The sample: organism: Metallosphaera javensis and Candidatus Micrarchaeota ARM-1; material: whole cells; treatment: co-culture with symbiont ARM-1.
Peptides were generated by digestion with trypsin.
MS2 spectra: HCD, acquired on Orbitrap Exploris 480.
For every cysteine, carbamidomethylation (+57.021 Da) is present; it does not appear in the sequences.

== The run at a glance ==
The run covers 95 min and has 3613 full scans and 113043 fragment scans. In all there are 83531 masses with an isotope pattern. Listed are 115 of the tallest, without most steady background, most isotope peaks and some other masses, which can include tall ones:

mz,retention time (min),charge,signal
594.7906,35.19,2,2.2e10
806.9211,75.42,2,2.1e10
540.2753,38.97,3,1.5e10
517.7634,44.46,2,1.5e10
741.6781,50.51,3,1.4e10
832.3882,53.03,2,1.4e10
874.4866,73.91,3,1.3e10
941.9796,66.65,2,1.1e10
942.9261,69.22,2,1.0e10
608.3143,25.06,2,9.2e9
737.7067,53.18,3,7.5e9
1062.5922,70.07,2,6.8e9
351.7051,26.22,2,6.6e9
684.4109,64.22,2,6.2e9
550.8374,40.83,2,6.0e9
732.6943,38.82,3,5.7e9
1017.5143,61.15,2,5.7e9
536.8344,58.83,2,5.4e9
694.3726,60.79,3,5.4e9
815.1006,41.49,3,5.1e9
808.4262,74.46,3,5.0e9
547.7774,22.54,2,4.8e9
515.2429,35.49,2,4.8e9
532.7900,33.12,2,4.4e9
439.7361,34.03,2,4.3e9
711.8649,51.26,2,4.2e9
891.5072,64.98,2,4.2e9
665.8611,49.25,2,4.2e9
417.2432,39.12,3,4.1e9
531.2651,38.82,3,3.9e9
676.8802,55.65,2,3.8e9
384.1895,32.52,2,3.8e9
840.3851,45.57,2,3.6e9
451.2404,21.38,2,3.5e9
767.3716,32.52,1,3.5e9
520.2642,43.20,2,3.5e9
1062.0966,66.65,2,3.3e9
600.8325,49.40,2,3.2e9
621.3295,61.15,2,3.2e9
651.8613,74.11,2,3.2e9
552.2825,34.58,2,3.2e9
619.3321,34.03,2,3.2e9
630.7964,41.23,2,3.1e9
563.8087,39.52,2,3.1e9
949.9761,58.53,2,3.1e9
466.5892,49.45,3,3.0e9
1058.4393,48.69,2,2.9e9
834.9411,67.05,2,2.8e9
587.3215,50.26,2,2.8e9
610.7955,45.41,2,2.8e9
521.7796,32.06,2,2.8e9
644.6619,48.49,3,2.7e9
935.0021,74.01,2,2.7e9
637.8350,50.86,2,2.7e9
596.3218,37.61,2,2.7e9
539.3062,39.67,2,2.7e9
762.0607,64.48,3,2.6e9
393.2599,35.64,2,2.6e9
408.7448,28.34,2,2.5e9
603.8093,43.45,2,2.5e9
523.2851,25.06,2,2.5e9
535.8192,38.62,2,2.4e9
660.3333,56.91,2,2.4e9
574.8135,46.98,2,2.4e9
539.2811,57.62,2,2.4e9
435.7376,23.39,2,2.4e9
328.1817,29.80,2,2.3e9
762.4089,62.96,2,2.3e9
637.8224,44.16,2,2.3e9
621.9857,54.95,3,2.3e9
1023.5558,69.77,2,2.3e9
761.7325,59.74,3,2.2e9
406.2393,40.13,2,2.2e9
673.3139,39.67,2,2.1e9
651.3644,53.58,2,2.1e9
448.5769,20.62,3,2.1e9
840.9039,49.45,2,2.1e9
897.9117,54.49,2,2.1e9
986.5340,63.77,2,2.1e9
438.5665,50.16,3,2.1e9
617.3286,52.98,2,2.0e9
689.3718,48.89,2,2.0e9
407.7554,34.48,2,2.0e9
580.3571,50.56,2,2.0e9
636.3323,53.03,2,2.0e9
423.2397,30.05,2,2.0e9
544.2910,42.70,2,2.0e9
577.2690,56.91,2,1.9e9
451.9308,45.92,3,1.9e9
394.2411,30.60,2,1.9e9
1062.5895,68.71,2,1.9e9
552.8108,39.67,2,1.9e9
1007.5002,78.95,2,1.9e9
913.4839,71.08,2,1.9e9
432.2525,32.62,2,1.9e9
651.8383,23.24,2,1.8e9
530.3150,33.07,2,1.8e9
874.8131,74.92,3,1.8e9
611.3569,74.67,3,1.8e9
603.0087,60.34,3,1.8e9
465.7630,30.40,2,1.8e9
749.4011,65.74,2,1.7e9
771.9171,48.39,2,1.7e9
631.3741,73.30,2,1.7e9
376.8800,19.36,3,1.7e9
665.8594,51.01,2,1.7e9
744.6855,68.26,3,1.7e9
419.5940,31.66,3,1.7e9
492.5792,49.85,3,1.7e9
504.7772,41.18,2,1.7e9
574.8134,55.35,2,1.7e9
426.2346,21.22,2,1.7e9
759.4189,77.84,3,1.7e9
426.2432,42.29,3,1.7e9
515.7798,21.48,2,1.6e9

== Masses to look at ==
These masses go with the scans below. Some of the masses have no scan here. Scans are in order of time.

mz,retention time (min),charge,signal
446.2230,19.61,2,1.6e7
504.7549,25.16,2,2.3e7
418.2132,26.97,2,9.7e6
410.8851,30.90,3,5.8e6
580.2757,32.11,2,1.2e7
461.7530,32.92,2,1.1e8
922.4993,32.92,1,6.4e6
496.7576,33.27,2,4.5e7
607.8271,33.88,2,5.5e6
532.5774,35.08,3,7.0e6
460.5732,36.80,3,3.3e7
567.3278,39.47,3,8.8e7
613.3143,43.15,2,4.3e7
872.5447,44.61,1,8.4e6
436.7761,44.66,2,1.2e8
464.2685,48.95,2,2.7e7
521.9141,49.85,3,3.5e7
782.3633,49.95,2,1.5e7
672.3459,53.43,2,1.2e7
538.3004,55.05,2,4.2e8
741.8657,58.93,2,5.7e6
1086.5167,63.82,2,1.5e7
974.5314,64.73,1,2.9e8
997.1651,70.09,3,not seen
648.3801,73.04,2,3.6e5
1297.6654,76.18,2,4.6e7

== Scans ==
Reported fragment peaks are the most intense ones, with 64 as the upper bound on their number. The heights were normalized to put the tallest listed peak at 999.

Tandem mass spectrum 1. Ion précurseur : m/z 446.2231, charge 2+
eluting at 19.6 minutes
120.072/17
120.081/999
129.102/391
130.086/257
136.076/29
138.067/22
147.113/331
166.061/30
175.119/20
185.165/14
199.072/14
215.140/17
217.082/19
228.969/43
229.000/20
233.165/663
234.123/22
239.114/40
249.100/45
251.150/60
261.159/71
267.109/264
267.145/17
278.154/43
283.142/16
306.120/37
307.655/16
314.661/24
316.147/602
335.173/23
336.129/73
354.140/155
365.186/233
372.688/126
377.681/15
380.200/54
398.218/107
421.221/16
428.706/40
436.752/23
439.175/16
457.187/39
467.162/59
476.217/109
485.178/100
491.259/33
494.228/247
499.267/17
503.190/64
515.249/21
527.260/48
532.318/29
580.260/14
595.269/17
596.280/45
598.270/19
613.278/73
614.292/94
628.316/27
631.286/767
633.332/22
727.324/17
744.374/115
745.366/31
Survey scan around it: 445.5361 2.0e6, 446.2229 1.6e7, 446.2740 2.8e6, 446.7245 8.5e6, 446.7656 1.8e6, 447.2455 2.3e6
Assignment: FIHESMK (99%)
Annotation: y1 (147.113), y2 (278.154), y3 (365.186), y4 (494.228), y5 (631.286), y5 2+ (316.147), y6 (744.374), y6 2+ (372.688), b2 (261.159), b3 (398.218), b4 (527.260), b5 (614.292), b5 2+ (307.655), y1-H2O (129.102), y1-NH3 (130.086), y4-H2O (476.217), y5-H2O (613.278), b5-H2O (596.280), b6-H2O (727.324), a2 (233.165), a4 (499.267), int. ES-H2O (199.072), int. ES (217.082), int. HE-CO (239.114), int. HE-H2O (249.100), int. IH (251.150), int. HE (267.109), int. HES-H2O (336.129), int. HES (354.140), int. HESM (485.178), Imm-F (120.081)

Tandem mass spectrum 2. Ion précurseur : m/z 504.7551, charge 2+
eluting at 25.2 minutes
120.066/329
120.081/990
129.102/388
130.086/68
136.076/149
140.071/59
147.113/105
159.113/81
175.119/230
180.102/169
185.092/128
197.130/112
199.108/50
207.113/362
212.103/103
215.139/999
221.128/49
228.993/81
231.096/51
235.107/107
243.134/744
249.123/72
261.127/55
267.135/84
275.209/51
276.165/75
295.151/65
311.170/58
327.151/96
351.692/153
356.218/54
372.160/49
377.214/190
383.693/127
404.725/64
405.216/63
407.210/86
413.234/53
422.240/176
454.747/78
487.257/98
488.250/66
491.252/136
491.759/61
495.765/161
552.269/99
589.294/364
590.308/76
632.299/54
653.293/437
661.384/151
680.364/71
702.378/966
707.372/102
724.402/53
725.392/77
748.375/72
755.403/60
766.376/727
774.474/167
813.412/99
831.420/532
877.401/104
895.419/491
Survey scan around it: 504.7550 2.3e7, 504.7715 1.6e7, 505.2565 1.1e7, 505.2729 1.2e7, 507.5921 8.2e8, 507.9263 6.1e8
Assignment: IELM[+15.9949]ETTR (99%)
Annotation: y1 (175.119), y2 (276.165), y3 (377.214), y5 (653.293), y5 2+ (327.151), y6 (766.376), y6 2+ (383.693), y7 (895.419), b2 (243.134), b3 (356.218), b5 (632.299), y4-H2O (488.250), y5-CH4SO (589.294), y5-CH4SO 2+ (295.151), y6-CH4SO (702.378), y6-CH4SO 2+ (351.692), y7-CH4SO (831.420), y7-H2O (877.401), a2 (215.139)

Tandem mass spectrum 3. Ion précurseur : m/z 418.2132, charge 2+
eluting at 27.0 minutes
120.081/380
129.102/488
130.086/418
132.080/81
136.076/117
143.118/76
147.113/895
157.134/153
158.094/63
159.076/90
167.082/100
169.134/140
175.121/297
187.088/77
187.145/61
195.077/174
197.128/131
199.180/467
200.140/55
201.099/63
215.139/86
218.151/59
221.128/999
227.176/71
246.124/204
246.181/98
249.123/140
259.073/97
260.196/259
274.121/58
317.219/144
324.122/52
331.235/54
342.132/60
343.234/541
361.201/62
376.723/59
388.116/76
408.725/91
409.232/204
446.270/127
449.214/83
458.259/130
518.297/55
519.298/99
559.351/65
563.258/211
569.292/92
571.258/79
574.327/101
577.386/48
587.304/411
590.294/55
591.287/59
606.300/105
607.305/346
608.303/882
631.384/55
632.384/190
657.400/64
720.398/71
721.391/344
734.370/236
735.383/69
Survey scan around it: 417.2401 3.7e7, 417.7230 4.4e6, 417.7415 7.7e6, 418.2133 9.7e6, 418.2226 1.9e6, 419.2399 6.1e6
Assignment: TFEDPVK (99%)
Annotation: y1 (147.113), y2 (246.181), y3 (343.234), y4 (458.259), y5 (587.304), y6 (734.370), b2 (249.123), y1-H2O (129.102), y1-NH3 (130.086), y5-H2O (569.292), a2 (221.128), int. EDP (342.132), Imm-F (120.081)

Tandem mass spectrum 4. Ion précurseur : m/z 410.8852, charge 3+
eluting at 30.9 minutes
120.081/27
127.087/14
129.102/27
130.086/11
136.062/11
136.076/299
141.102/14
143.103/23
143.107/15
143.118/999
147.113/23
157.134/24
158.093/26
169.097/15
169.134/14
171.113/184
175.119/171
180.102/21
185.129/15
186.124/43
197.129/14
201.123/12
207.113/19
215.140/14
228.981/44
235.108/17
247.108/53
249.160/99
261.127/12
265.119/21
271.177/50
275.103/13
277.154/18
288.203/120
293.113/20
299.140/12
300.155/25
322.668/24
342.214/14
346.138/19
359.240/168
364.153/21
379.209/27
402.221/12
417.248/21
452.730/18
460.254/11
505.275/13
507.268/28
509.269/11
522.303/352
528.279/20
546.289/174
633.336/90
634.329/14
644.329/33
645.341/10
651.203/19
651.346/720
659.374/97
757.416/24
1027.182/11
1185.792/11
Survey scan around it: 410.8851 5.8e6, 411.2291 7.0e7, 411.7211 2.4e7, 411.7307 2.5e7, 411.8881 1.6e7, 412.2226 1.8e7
Assignment: NVLM[+15.9949]LHQGFR (90%)
Annotation: y1 (175.119), y3 (379.209), y4 (507.268), y5 (644.329), y5 2+ (322.668), y6 (757.416), y7 2+ (452.730), y8 2+ (509.269), y1-NH3 (158.093), a2 (186.124), Imm-F (120.081)

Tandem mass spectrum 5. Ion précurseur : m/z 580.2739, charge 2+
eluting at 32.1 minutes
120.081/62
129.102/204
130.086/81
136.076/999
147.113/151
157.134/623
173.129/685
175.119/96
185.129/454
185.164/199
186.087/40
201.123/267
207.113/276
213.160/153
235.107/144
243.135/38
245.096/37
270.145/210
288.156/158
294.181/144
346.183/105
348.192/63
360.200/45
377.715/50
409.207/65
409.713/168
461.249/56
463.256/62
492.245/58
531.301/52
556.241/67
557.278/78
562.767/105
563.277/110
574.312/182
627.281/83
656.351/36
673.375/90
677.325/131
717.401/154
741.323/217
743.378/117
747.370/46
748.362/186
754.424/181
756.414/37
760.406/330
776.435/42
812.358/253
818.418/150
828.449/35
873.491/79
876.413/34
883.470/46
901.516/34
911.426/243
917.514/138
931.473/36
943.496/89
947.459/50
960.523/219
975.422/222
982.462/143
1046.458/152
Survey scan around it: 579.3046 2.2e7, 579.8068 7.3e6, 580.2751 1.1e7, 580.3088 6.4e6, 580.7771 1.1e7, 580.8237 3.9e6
Assignment: IAYANAM[+15.9949]DFK (99%)
Annotation: y1 (147.113), y2 (294.181), y3 (409.207), y4 (556.241), y5 (627.281), y6 (741.323), y7 (812.358), y8 (975.422), y9 (1046.458), b2 (185.129), b3 (348.192), y1-H2O (129.102), y1-NH3 (130.086), y4-CH4SO (492.245), y6-CH4SO (677.325), y7-CH4SO (748.362), y8-CH4SO (911.426), y9-CH4SO (982.462), a2 (157.134), Imm-F (120.081), Imm-Y (136.076)

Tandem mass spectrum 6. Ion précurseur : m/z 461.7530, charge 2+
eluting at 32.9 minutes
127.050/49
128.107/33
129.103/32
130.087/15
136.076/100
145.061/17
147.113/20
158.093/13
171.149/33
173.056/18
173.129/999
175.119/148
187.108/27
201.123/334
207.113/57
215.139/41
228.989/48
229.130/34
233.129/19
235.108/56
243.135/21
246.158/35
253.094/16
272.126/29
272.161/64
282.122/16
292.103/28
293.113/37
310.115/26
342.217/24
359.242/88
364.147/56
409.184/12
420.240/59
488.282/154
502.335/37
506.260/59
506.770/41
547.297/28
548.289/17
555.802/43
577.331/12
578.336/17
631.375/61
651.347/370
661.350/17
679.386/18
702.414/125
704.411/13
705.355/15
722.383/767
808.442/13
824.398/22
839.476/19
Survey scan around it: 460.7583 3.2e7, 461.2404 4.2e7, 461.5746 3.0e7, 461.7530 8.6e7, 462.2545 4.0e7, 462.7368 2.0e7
Assignment: SLAYEIAR (99%)
Annotation: y1 (175.119), y2 (246.158), y3 (359.242), y4 (488.282), y5 (651.347), y6 (722.383), b2 (201.123), b3 (272.161), y1-NH3 (158.093), y2-NH3 (229.130), y3-NH3 (342.217), y6-NH3 (705.355), a2 (173.129), int. AY-CO (207.113), int. EI-CO (215.139), int. AY (235.108), int. EI (243.135), int. YE (293.113), Imm-Y (136.076)

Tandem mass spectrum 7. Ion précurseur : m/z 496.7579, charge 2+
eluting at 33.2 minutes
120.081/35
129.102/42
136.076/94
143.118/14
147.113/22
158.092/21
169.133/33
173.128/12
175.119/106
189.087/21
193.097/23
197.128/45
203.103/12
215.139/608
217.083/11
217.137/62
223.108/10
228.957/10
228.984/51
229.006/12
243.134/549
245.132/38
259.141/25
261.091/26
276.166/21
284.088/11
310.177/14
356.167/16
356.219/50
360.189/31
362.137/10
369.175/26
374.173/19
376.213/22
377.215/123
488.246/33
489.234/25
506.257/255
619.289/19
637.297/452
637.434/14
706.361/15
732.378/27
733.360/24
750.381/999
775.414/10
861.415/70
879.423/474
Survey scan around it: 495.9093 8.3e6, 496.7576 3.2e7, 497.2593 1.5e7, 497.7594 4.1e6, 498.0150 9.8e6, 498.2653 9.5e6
Compared with scan 2, this peptide measures about 15.99 Da lighter. Recurring here: scan 2's b2, b3, y1, y2 and y3. Moved by the same mass: scan 2's y5 to 637.297, y6 to 750.381, y7 to 879.423.
Assignment: IELMETTR (99%)
Annotation: y1 (175.119), y2 (276.166), y3 (377.215), y4 (506.257), y5 (637.297), y6 (750.381), y7 (879.423), b2 (243.134), b3 (356.219), y1-NH3 (158.092), y2-NH3 (259.141), y3-NH3 (360.189), y4-NH3 (489.234), y5-H2O (619.289), y6-NH3 (733.360), y7-H2O (861.415), a2 (215.139), precursor-NH3 2+ (488.246), int. TT (203.103), int. LM-CO (217.137), int. LM (245.132), int. ME (261.091), int. MET (362.137), int. ELM (374.173)

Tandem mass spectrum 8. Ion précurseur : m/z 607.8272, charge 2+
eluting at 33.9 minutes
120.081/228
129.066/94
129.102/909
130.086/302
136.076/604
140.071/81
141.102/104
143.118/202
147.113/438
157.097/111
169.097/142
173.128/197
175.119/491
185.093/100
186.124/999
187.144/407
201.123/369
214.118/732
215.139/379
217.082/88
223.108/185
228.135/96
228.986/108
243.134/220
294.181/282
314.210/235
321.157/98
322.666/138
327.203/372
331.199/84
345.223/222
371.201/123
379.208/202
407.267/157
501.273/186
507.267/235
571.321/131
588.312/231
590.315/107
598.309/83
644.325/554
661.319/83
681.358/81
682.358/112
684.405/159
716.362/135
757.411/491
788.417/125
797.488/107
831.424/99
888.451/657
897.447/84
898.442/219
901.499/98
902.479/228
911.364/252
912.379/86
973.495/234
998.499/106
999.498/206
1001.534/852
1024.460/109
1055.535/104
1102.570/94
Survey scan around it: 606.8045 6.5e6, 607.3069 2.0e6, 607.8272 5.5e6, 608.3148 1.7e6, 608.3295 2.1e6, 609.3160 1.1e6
Relative to scan 4, the neutral mass is about 15.99 Da lighter. Recurring here: that scan's y1, y3, y4, y5, y5 2+ and y6. Moved by the same mass, divided by the ion's charge: that scan's y8 2+ to 501.273.
Assignment: NVLMLHQGFR (99%)
Annotation: y1 (175.119), y3 (379.208), y4 (507.267), y5 (644.325), y5 2+ (322.666), y6 (757.411), y7 (888.451), y8 (1001.534), y8 2+ (501.273), b2 (214.118), b3 (327.203), b5 (571.321), a2 (186.124), Imm-F (120.081)

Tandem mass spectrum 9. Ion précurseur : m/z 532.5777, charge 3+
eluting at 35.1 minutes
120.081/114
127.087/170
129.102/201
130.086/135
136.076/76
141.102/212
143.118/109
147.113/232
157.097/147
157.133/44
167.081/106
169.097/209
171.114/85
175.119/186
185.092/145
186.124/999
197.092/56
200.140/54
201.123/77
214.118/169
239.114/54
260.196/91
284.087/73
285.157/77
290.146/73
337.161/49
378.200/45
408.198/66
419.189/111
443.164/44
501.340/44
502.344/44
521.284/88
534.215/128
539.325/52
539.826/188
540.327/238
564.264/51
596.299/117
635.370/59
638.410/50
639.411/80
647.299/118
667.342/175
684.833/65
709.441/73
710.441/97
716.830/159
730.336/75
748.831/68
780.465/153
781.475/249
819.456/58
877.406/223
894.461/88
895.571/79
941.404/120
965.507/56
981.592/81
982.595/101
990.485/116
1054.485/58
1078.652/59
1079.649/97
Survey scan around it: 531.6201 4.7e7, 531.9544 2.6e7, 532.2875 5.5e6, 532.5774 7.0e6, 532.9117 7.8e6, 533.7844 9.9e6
Assignment: VGM[+15.9949]THIFM[+15.9949]IDEDR (99%)
Annotation: y1 (175.119), y2 (290.146), y3 (419.189), y4 (534.215), y5 (647.299), y7 (941.404), y8 (1054.485), y12 2+ (748.831), b2 (157.097), y6-CH4SO (730.336), y7-CH4SO (877.406), y8-CH4SO (990.485), y12-CH4SO 2+ (716.830), a2 (129.102), Imm-F (120.081)

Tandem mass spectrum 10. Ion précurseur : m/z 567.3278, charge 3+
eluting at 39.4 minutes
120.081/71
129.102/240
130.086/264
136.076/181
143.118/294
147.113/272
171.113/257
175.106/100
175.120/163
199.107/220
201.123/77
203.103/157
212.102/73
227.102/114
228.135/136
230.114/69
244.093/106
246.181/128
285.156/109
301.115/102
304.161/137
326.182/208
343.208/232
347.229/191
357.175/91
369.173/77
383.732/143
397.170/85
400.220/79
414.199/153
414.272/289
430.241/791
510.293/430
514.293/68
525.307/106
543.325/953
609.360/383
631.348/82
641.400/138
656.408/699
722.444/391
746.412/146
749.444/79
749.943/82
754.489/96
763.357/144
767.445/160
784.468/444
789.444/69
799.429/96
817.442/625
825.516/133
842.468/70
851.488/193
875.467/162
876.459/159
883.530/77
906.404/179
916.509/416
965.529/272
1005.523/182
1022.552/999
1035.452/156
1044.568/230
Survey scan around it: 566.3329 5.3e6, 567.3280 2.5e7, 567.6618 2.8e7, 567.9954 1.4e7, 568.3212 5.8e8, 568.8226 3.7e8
Assignment: TTSIK[+14.0157]NSAVQLLSPAR (80%)
Annotation: y1 (175.120), y3 (343.208), y4 (430.241), y5 (543.325), y6 (656.408), y7 (784.468), y8 (883.530), y14 2+ (749.444), b2 (203.103), b8 (817.442), b9 (916.509), b10 (1044.568), y3-NH3 (326.182), y7-NH3 (767.445), y7-H2O 2+ (383.732), b8-H2O (799.429), b8-H2O 2+ (400.220), a2 (175.106), a8 (789.444), int. AV-CO (143.118), int. AV (171.113), int. SI (201.123), int. VQ (228.135), y14 2+ iso1 (749.943)

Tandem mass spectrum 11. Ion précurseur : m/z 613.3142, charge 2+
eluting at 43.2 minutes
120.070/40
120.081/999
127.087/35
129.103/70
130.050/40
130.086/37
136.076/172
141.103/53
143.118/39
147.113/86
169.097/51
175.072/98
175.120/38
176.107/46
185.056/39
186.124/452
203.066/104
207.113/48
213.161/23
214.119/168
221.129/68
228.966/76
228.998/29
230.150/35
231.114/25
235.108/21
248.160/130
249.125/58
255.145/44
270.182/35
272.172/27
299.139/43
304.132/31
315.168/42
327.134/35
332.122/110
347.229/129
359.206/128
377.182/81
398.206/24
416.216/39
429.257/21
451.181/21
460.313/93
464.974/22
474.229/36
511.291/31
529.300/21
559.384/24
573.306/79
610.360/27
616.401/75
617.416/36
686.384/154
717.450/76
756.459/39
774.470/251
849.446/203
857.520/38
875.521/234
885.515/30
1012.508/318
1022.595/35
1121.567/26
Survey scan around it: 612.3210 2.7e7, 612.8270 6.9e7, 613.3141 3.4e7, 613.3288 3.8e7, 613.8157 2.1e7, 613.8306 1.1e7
Assignment: NVYYLVDSPR (99%)
Annotation: y1 (175.120), y2 (272.172), y3 (359.206), y4 (474.229), y5 (573.306), y6 (686.384), y7 (849.446), y8 (1012.508), b2 (214.119), b3 (377.182), y2-NH3 (255.145), a2 (186.124), Imm-Y (136.076)

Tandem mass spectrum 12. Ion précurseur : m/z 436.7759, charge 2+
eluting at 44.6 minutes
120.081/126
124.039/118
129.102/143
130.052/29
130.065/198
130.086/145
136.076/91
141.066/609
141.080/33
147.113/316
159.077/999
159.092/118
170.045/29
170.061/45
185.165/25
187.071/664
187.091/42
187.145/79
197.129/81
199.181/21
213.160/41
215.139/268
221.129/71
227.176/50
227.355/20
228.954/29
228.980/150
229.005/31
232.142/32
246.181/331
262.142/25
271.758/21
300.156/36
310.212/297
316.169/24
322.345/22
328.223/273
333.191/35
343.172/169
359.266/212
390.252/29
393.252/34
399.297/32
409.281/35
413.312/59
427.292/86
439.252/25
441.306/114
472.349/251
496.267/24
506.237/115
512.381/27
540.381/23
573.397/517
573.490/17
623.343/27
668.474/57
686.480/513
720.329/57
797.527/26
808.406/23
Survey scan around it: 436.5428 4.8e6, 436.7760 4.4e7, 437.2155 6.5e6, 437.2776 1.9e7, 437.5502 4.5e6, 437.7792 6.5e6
Assignment: GELTLLVK (99%)
Annotation: y1 (147.113), y2 (246.181), y3 (359.266), y4 (472.349), y5 (573.397), y6 (686.480), b2 (187.071), b3 (300.156), y1-H2O (129.102), y1-NH3 (130.086), y6-H2O (668.474), a2 (159.077), int. LV-CO (185.165), int. LT-CO (187.145), int. LT-H2O (197.129), int. LL-CO (199.181), int. LV (213.160), int. LT (215.139), int. LL (227.176), int. LTL-H2O (310.212), int. LTL (328.223), int. TLLV (427.292), int. LTLL (441.306)

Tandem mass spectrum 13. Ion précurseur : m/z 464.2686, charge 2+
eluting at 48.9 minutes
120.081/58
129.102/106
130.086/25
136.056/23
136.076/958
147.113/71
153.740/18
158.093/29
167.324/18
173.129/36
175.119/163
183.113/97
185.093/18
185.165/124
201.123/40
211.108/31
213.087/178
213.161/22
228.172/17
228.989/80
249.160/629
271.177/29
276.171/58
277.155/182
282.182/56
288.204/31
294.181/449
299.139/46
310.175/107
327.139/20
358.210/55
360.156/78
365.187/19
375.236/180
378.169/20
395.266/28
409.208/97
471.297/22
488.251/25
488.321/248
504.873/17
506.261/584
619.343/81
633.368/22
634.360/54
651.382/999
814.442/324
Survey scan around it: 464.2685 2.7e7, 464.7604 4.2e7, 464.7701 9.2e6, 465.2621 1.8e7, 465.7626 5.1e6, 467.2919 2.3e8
Assignment: LYYLSLR (98%)
Annotation: y1 (175.119), y2 (288.204), y3 (375.236), y4 (488.321), y5 (651.382), y6 (814.442), b2 (277.155), y1-NH3 (158.093), y2-NH3 (271.177), y3-NH3 (358.210), y4-NH3 (471.297), y5-H2O (633.368), y5-NH3 (634.360), a2 (249.160), int. LS-CO (173.129), int. LS-H2O (183.113), int. LS (201.123), Imm-Y (136.076)

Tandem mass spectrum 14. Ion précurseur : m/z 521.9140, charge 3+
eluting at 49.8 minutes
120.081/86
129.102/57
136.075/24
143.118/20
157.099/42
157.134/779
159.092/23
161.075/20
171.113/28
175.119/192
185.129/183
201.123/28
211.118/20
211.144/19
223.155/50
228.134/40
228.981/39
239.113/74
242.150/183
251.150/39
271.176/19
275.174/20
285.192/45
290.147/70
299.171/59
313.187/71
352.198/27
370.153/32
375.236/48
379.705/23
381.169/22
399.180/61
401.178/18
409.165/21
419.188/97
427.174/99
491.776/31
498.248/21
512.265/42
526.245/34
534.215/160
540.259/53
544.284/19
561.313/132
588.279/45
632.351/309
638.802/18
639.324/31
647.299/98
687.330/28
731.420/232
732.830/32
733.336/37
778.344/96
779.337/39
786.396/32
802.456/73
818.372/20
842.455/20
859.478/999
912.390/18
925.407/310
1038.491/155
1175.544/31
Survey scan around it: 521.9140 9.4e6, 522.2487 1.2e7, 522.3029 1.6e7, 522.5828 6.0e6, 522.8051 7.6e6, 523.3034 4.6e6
Against scan 9, the neutral mass is about 31.99 Da lighter. The peaks in common include that scan's b2, y1, y2, y3, y4 and y5. Shifted by that mass, divided by the ion's charge: scan 9's y12 2+ to 732.830.
Assignment: VGMTHIFMIDEDR (99%)
Annotation: y1 (175.119), y2 (290.147), y3 (419.188), y4 (534.215), y5 (647.299), y6 (778.344), y7 (925.407), y8 (1038.491), y9 (1175.544), y9 2+ (588.279), y10 2+ (638.802), y12 2+ (732.830), b2 (157.099), b5 (526.245), b6 (639.324), b7 (786.396), y3-H2O (401.178), a2 (129.102), a5 (498.248), int. THI (352.198), int. MTH (370.153), int. GMTH (427.174), Imm-F (120.081), y12 2+ iso1 (733.336)

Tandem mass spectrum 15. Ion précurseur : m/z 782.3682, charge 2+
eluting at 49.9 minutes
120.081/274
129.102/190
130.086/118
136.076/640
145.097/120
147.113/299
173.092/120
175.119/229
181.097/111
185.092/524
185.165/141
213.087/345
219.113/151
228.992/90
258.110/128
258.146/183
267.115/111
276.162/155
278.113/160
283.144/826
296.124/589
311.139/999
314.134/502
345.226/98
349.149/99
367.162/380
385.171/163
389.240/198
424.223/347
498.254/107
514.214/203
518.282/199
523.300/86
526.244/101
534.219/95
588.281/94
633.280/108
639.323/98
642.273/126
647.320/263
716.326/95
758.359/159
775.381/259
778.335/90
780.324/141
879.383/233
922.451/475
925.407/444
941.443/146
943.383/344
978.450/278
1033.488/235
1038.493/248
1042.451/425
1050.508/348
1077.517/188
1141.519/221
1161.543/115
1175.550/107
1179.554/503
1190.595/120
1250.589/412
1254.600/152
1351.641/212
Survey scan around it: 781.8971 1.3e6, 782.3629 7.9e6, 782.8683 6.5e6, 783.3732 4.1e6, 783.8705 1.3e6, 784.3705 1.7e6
The same neutral mass as scan 14, in a different charge state and at about the same time. Recurring here: that scan's b6, y1, y4, y6, y7, y8, y9 and y9 2+.
Assignment: VGMTHIFMIDEDR (90%)
Annotation: y1 (175.119), y4 (534.219), y6 (778.335), y7 (925.407), y8 (1038.493), y9 (1175.550), y9 2+ (588.281), b5 (526.244), b6 (639.323), a2 (129.102), Imm-F (120.081)

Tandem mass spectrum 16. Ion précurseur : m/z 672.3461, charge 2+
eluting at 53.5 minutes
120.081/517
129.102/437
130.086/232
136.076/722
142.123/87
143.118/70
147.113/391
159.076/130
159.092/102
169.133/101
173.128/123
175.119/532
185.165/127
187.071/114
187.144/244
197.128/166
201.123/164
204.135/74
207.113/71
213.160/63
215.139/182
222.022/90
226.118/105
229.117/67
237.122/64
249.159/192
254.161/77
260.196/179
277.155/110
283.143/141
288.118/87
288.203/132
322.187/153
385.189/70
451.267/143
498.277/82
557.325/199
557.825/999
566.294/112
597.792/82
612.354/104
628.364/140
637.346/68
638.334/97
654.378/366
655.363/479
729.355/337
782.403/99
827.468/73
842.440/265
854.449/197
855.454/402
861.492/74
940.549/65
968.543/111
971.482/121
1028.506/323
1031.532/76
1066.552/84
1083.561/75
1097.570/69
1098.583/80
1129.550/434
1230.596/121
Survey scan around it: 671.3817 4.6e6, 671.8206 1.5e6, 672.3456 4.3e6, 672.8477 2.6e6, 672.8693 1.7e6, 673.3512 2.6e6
Assignment: LTTGEIYDLYR (99%)
Annotation: y1 (175.119), y3 (451.267), y4 (566.294), y5 (729.355), y6 (842.440), y7 (971.482), y8 (1028.506), y9 (1129.550), y10 (1230.596), b2 (215.139), b2-H2O (197.128), a2 (187.144), int. TGE (288.118), Imm-Y (136.076)

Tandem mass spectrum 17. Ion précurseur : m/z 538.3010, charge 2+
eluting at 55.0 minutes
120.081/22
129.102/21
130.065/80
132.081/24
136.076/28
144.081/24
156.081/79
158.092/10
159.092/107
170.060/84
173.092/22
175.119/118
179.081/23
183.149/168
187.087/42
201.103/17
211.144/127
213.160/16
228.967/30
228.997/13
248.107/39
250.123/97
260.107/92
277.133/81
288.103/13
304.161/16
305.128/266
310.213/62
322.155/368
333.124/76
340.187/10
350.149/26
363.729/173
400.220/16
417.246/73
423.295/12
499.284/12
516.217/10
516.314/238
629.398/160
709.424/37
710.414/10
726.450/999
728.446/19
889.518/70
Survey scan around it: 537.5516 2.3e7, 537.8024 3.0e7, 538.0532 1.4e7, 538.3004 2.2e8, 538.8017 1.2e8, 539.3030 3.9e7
Assignment: WYPLVIER (99%)
Annotation: y1 (175.119), y2 (304.161), y3 (417.246), y4 (516.314), y5 (629.398), y6 (726.450), y6 2+ (363.729), y7 (889.518), b2 (350.149), y1-NH3 (158.092), y3-NH3 (400.220), y4-NH3 (499.284), y6-NH3 (709.424), a2 (322.155), int. PL-CO (183.149), int. PL (211.144), int. LV (213.160), int. PLV (310.213), int. PLVI (423.295), Imm-Y (136.076), Imm-W (159.092)

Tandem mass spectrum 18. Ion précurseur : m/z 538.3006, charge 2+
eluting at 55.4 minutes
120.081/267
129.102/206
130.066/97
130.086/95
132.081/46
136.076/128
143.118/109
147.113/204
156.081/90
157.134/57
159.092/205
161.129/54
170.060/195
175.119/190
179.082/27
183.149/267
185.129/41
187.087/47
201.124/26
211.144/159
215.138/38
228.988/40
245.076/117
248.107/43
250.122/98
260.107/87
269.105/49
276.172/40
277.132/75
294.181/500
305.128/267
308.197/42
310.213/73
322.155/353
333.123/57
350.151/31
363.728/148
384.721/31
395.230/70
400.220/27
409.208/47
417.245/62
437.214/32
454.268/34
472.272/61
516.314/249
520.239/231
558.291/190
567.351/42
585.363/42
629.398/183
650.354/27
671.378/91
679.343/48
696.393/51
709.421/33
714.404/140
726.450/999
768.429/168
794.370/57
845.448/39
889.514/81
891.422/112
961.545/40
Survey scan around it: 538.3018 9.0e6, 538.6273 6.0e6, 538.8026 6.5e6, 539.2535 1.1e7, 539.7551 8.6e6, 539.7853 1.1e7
Same precursor as scan 17 and at about the same time. Shared peaks include that scan's b2, y1, y3, y4, y5, y6, y6 2+ and y7.
Assignment: WYPLVIER (99%)
Annotation: y1 (175.119), y3 (417.245), y4 (516.314), y5 (629.398), y6 (726.450), y6 2+ (363.728), y7 (889.514), b2 (350.151), y3-NH3 (400.220), y6-NH3 (709.421), a2 (322.155), int. PLV (310.213), Imm-Y (136.076), Imm-W (159.092)

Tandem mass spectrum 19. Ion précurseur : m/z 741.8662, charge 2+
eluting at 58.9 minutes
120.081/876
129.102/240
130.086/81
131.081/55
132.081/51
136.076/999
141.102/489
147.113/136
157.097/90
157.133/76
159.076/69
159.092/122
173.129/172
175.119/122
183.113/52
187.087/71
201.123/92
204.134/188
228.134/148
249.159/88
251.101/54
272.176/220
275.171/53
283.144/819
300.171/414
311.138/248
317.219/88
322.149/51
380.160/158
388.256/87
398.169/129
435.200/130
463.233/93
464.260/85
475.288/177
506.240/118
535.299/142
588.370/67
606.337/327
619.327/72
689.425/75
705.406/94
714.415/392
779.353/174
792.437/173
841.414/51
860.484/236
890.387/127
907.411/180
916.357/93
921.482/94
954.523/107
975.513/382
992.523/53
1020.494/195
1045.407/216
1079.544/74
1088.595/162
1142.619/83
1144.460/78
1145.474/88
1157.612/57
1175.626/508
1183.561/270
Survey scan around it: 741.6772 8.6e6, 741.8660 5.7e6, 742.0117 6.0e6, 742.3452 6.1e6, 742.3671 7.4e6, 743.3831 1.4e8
Assignment: IWYIQCLACGAK (99%)
Annotation: y1 (147.113), y3 (275.171), y4 (435.200), y5 (506.240), y6 (619.327), y7 (779.353), y8 (907.411), y9 (1020.494), y10 (1183.561), b2 (300.171), b3 (463.233), y1-H2O (129.102), y1-NH3 (130.086), y2-NH3 (201.123), y8-NH3 (890.387), a2 (272.176), Imm-Y (136.076), Imm-W (159.092)

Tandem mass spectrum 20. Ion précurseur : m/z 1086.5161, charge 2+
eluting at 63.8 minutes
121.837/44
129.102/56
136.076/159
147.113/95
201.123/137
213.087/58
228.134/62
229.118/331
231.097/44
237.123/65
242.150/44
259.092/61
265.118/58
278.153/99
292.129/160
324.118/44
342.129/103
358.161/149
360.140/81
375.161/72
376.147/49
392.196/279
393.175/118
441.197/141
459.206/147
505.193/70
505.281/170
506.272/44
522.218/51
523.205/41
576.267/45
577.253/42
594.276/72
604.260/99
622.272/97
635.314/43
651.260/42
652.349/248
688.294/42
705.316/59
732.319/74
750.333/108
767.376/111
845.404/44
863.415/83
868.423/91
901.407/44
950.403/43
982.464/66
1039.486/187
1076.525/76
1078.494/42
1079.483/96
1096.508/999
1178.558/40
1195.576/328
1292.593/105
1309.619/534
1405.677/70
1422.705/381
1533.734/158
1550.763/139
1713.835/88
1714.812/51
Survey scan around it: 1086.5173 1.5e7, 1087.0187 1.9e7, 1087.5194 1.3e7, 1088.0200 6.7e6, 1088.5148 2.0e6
Assignment: VEETYQLNVGGNTDFLNMK (99%)
Annotation: y1 (147.113), y2 (278.153), y3 (392.196), y4 (505.281), y5 (652.349), y6 (767.376), y7 (868.423), y8 (982.464), y9 (1039.486), y10 (1096.508), y11 (1195.576), y12 (1309.619), y13 (1422.705), y14 (1550.763), y15 (1713.835), b2 (229.118), b3 (358.161), b4 (459.206), b5 (622.272), b6 (750.333), b7 (863.415), b9 (1076.525), y1-H2O (129.102), y10-H2O (1078.494), y10-NH3 (1079.483), y11-NH3 (1178.558), y12-NH3 (1292.593), y14-NH3 (1533.734), b4-H2O (441.197), b5-H2O (604.260), b6-H2O (732.319), b7-H2O (845.404), a2 (201.123), a5 (594.276), int. ET-H2O (213.087), int. LN (228.134), int. ET (231.097), int. TY-CO (237.123), int. QL (242.150), int. EE (259.092), int. TY (265.118), int. YQ (292.129), int. EET-H2O (342.129), int. EET (360.140), int. TYQ (393.175), int. ETYQ (522.218), int. EETY (523.205), Imm-Y (136.076)

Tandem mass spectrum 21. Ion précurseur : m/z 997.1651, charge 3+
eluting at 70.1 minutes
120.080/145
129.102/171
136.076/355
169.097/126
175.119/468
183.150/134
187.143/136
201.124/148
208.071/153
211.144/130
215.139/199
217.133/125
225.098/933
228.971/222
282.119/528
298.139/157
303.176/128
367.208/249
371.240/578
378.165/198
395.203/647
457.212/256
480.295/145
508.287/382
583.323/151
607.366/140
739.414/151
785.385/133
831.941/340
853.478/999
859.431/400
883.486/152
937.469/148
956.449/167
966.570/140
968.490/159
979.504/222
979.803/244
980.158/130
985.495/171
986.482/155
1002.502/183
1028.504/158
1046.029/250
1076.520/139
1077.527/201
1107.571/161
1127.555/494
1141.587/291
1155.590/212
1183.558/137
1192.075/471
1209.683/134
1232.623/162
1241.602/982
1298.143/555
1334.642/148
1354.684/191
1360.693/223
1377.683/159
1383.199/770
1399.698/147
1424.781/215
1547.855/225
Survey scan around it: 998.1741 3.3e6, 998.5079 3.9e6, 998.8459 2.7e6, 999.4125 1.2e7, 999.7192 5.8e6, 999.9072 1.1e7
Assignment: SHGLIVEYSPEDAT[+27.9949]RTEEEFLLQAVK (20%) or SHGLIVEYSPEDATRT[+27.9949]EEEFLLQAVK (15%)
Annotation (first sequence): y14 2+ (831.941), y17 2+ (1002.502), y19 2+ (1127.555), y20 2+ (1192.075), y21 2+ (1241.602), y22 2+ (1298.143), y23 2+ (1354.684), y24 2+ (1383.199), b2 (225.098), b3 (282.119), b4 (395.203), b5 (508.287), y1-H2O (129.102), y20-NH3 2+ (1183.558), b9-H2O (968.490), a4 (367.208), a5 (480.295), Imm-F (120.080), Imm-Y (136.076)

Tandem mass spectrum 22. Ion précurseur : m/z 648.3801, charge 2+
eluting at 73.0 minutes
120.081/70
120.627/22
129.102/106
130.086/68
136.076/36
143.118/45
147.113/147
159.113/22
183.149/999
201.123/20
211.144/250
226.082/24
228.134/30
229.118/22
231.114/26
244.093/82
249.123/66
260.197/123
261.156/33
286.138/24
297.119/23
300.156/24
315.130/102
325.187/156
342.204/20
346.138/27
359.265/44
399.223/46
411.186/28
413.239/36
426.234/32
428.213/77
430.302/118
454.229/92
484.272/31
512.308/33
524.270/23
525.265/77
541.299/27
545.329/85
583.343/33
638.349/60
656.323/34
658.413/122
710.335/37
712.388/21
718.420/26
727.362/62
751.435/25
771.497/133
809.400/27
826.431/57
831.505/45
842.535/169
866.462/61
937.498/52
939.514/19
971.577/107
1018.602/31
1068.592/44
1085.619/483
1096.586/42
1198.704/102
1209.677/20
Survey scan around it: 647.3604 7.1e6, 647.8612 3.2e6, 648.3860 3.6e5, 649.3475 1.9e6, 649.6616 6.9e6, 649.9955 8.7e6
Assignment: PINEALLDAVIK (99%)
Annotation: y1 (147.113), y2 (260.197), y3 (359.265), y4 (430.302), y5 (545.329), y6 (658.413), y7 (771.497), y8 (842.535), y9 (971.577), y10 (1085.619), y11 (1198.704), b2 (211.144), b3 (325.187), b4 (454.229), b5 (525.265), b6 (638.349), b7 (751.435), b8 (866.462), b9 (937.498), y1-H2O (129.102), y1-NH3 (130.086), y10-NH3 (1068.592), a2 (183.149), a4 (426.234), int. LD-CO (201.123), int. NE-H2O (226.082), int. IN (228.134), int. LD (229.118), int. NE (244.093), int. DAV (286.138), int. NEA-H2O (297.119), int. LDA (300.156), int. NEA (315.130), int. LLD (342.204), int. LDAV (399.223), int. ALLD (413.239), int. INEA (428.213)

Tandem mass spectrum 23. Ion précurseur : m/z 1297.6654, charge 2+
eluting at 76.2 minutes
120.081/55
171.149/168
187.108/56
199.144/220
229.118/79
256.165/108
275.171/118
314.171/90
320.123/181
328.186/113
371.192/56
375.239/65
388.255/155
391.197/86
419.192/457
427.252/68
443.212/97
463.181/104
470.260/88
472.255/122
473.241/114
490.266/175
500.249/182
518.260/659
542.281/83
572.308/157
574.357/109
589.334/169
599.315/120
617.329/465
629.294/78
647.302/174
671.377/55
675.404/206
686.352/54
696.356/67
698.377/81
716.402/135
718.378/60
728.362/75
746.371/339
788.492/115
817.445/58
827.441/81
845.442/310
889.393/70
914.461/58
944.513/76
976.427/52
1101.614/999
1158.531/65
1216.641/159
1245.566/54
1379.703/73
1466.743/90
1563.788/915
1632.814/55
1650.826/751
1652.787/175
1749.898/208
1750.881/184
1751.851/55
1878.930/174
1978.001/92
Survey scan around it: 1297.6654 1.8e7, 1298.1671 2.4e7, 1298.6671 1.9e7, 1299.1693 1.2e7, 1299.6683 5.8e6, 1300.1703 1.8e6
Assignment: VVGFDVVEVSPSYDPSEITSVLGAK (99%)
Annotation: y3 (275.171), y4 (388.255), y6 (574.357), y7 (675.404), y8 (788.492), y11 (1101.614), y12 (1216.641), y13 (1379.703), y14 (1466.743), y15 (1563.788), y16 (1650.826), y17 (1749.898), y18 (1878.930), y19 (1978.001), b2 (199.144), b3 (256.165), b5 (518.260), b6 (617.329), b7 (716.402), b8 (845.442), b9 (944.513), y16-H2O (1632.814), b5-H2O (500.249), b6-H2O (599.315), a2 (171.149), a5 (490.266), a6 (589.334), a8 (817.445), int. VS (187.108), int. VE (229.118), int. DVV (314.171), int. GFD (320.123), int. VVE (328.186), int. VSPS (371.192), int. VGFD (419.192), int. VVEV (427.252), int. DVVE (443.212), int. PSYD (463.181), Imm-F (120.081)

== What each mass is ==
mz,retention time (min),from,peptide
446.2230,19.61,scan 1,FIHESMK
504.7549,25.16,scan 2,IELM[+15.9949]ETTR
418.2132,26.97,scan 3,TFEDPVK
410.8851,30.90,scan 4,NVLM[+15.9949]LHQGFR
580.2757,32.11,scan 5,IAYANAM[+15.9949]DFK
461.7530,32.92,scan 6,SLAYEIAR
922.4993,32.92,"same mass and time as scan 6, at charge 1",SLAYEIAR
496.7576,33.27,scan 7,IELMETTR
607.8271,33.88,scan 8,NVLMLHQGFR
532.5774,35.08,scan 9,VGM[+15.9949]THIFM[+15.9949]IDEDR
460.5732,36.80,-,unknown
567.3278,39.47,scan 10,TTSIK[+14.0157]NSAVQLLSPAR (uncertain)
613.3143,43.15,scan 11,NVYYLVDSPR
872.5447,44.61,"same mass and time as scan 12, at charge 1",GELTLLVK
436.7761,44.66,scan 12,GELTLLVK
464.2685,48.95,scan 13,LYYLSLR
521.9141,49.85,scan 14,VGMTHIFMIDEDR
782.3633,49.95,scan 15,VGMTHIFMIDEDR
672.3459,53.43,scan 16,LTTGEIYDLYR
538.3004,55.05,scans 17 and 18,WYPLVIER
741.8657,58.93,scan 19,IWYIQCLACGAK
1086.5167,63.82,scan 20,VEETYQLNVGGNTDFLNMK
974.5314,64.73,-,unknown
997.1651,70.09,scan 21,SHGLIVEYSPEDAT[+27.9949]RTEEEFLLQAVK (only a guess)
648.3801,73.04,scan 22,PINEALLDAVIK
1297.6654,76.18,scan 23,VVGFDVVEVSPSYDPSEITSVLGAK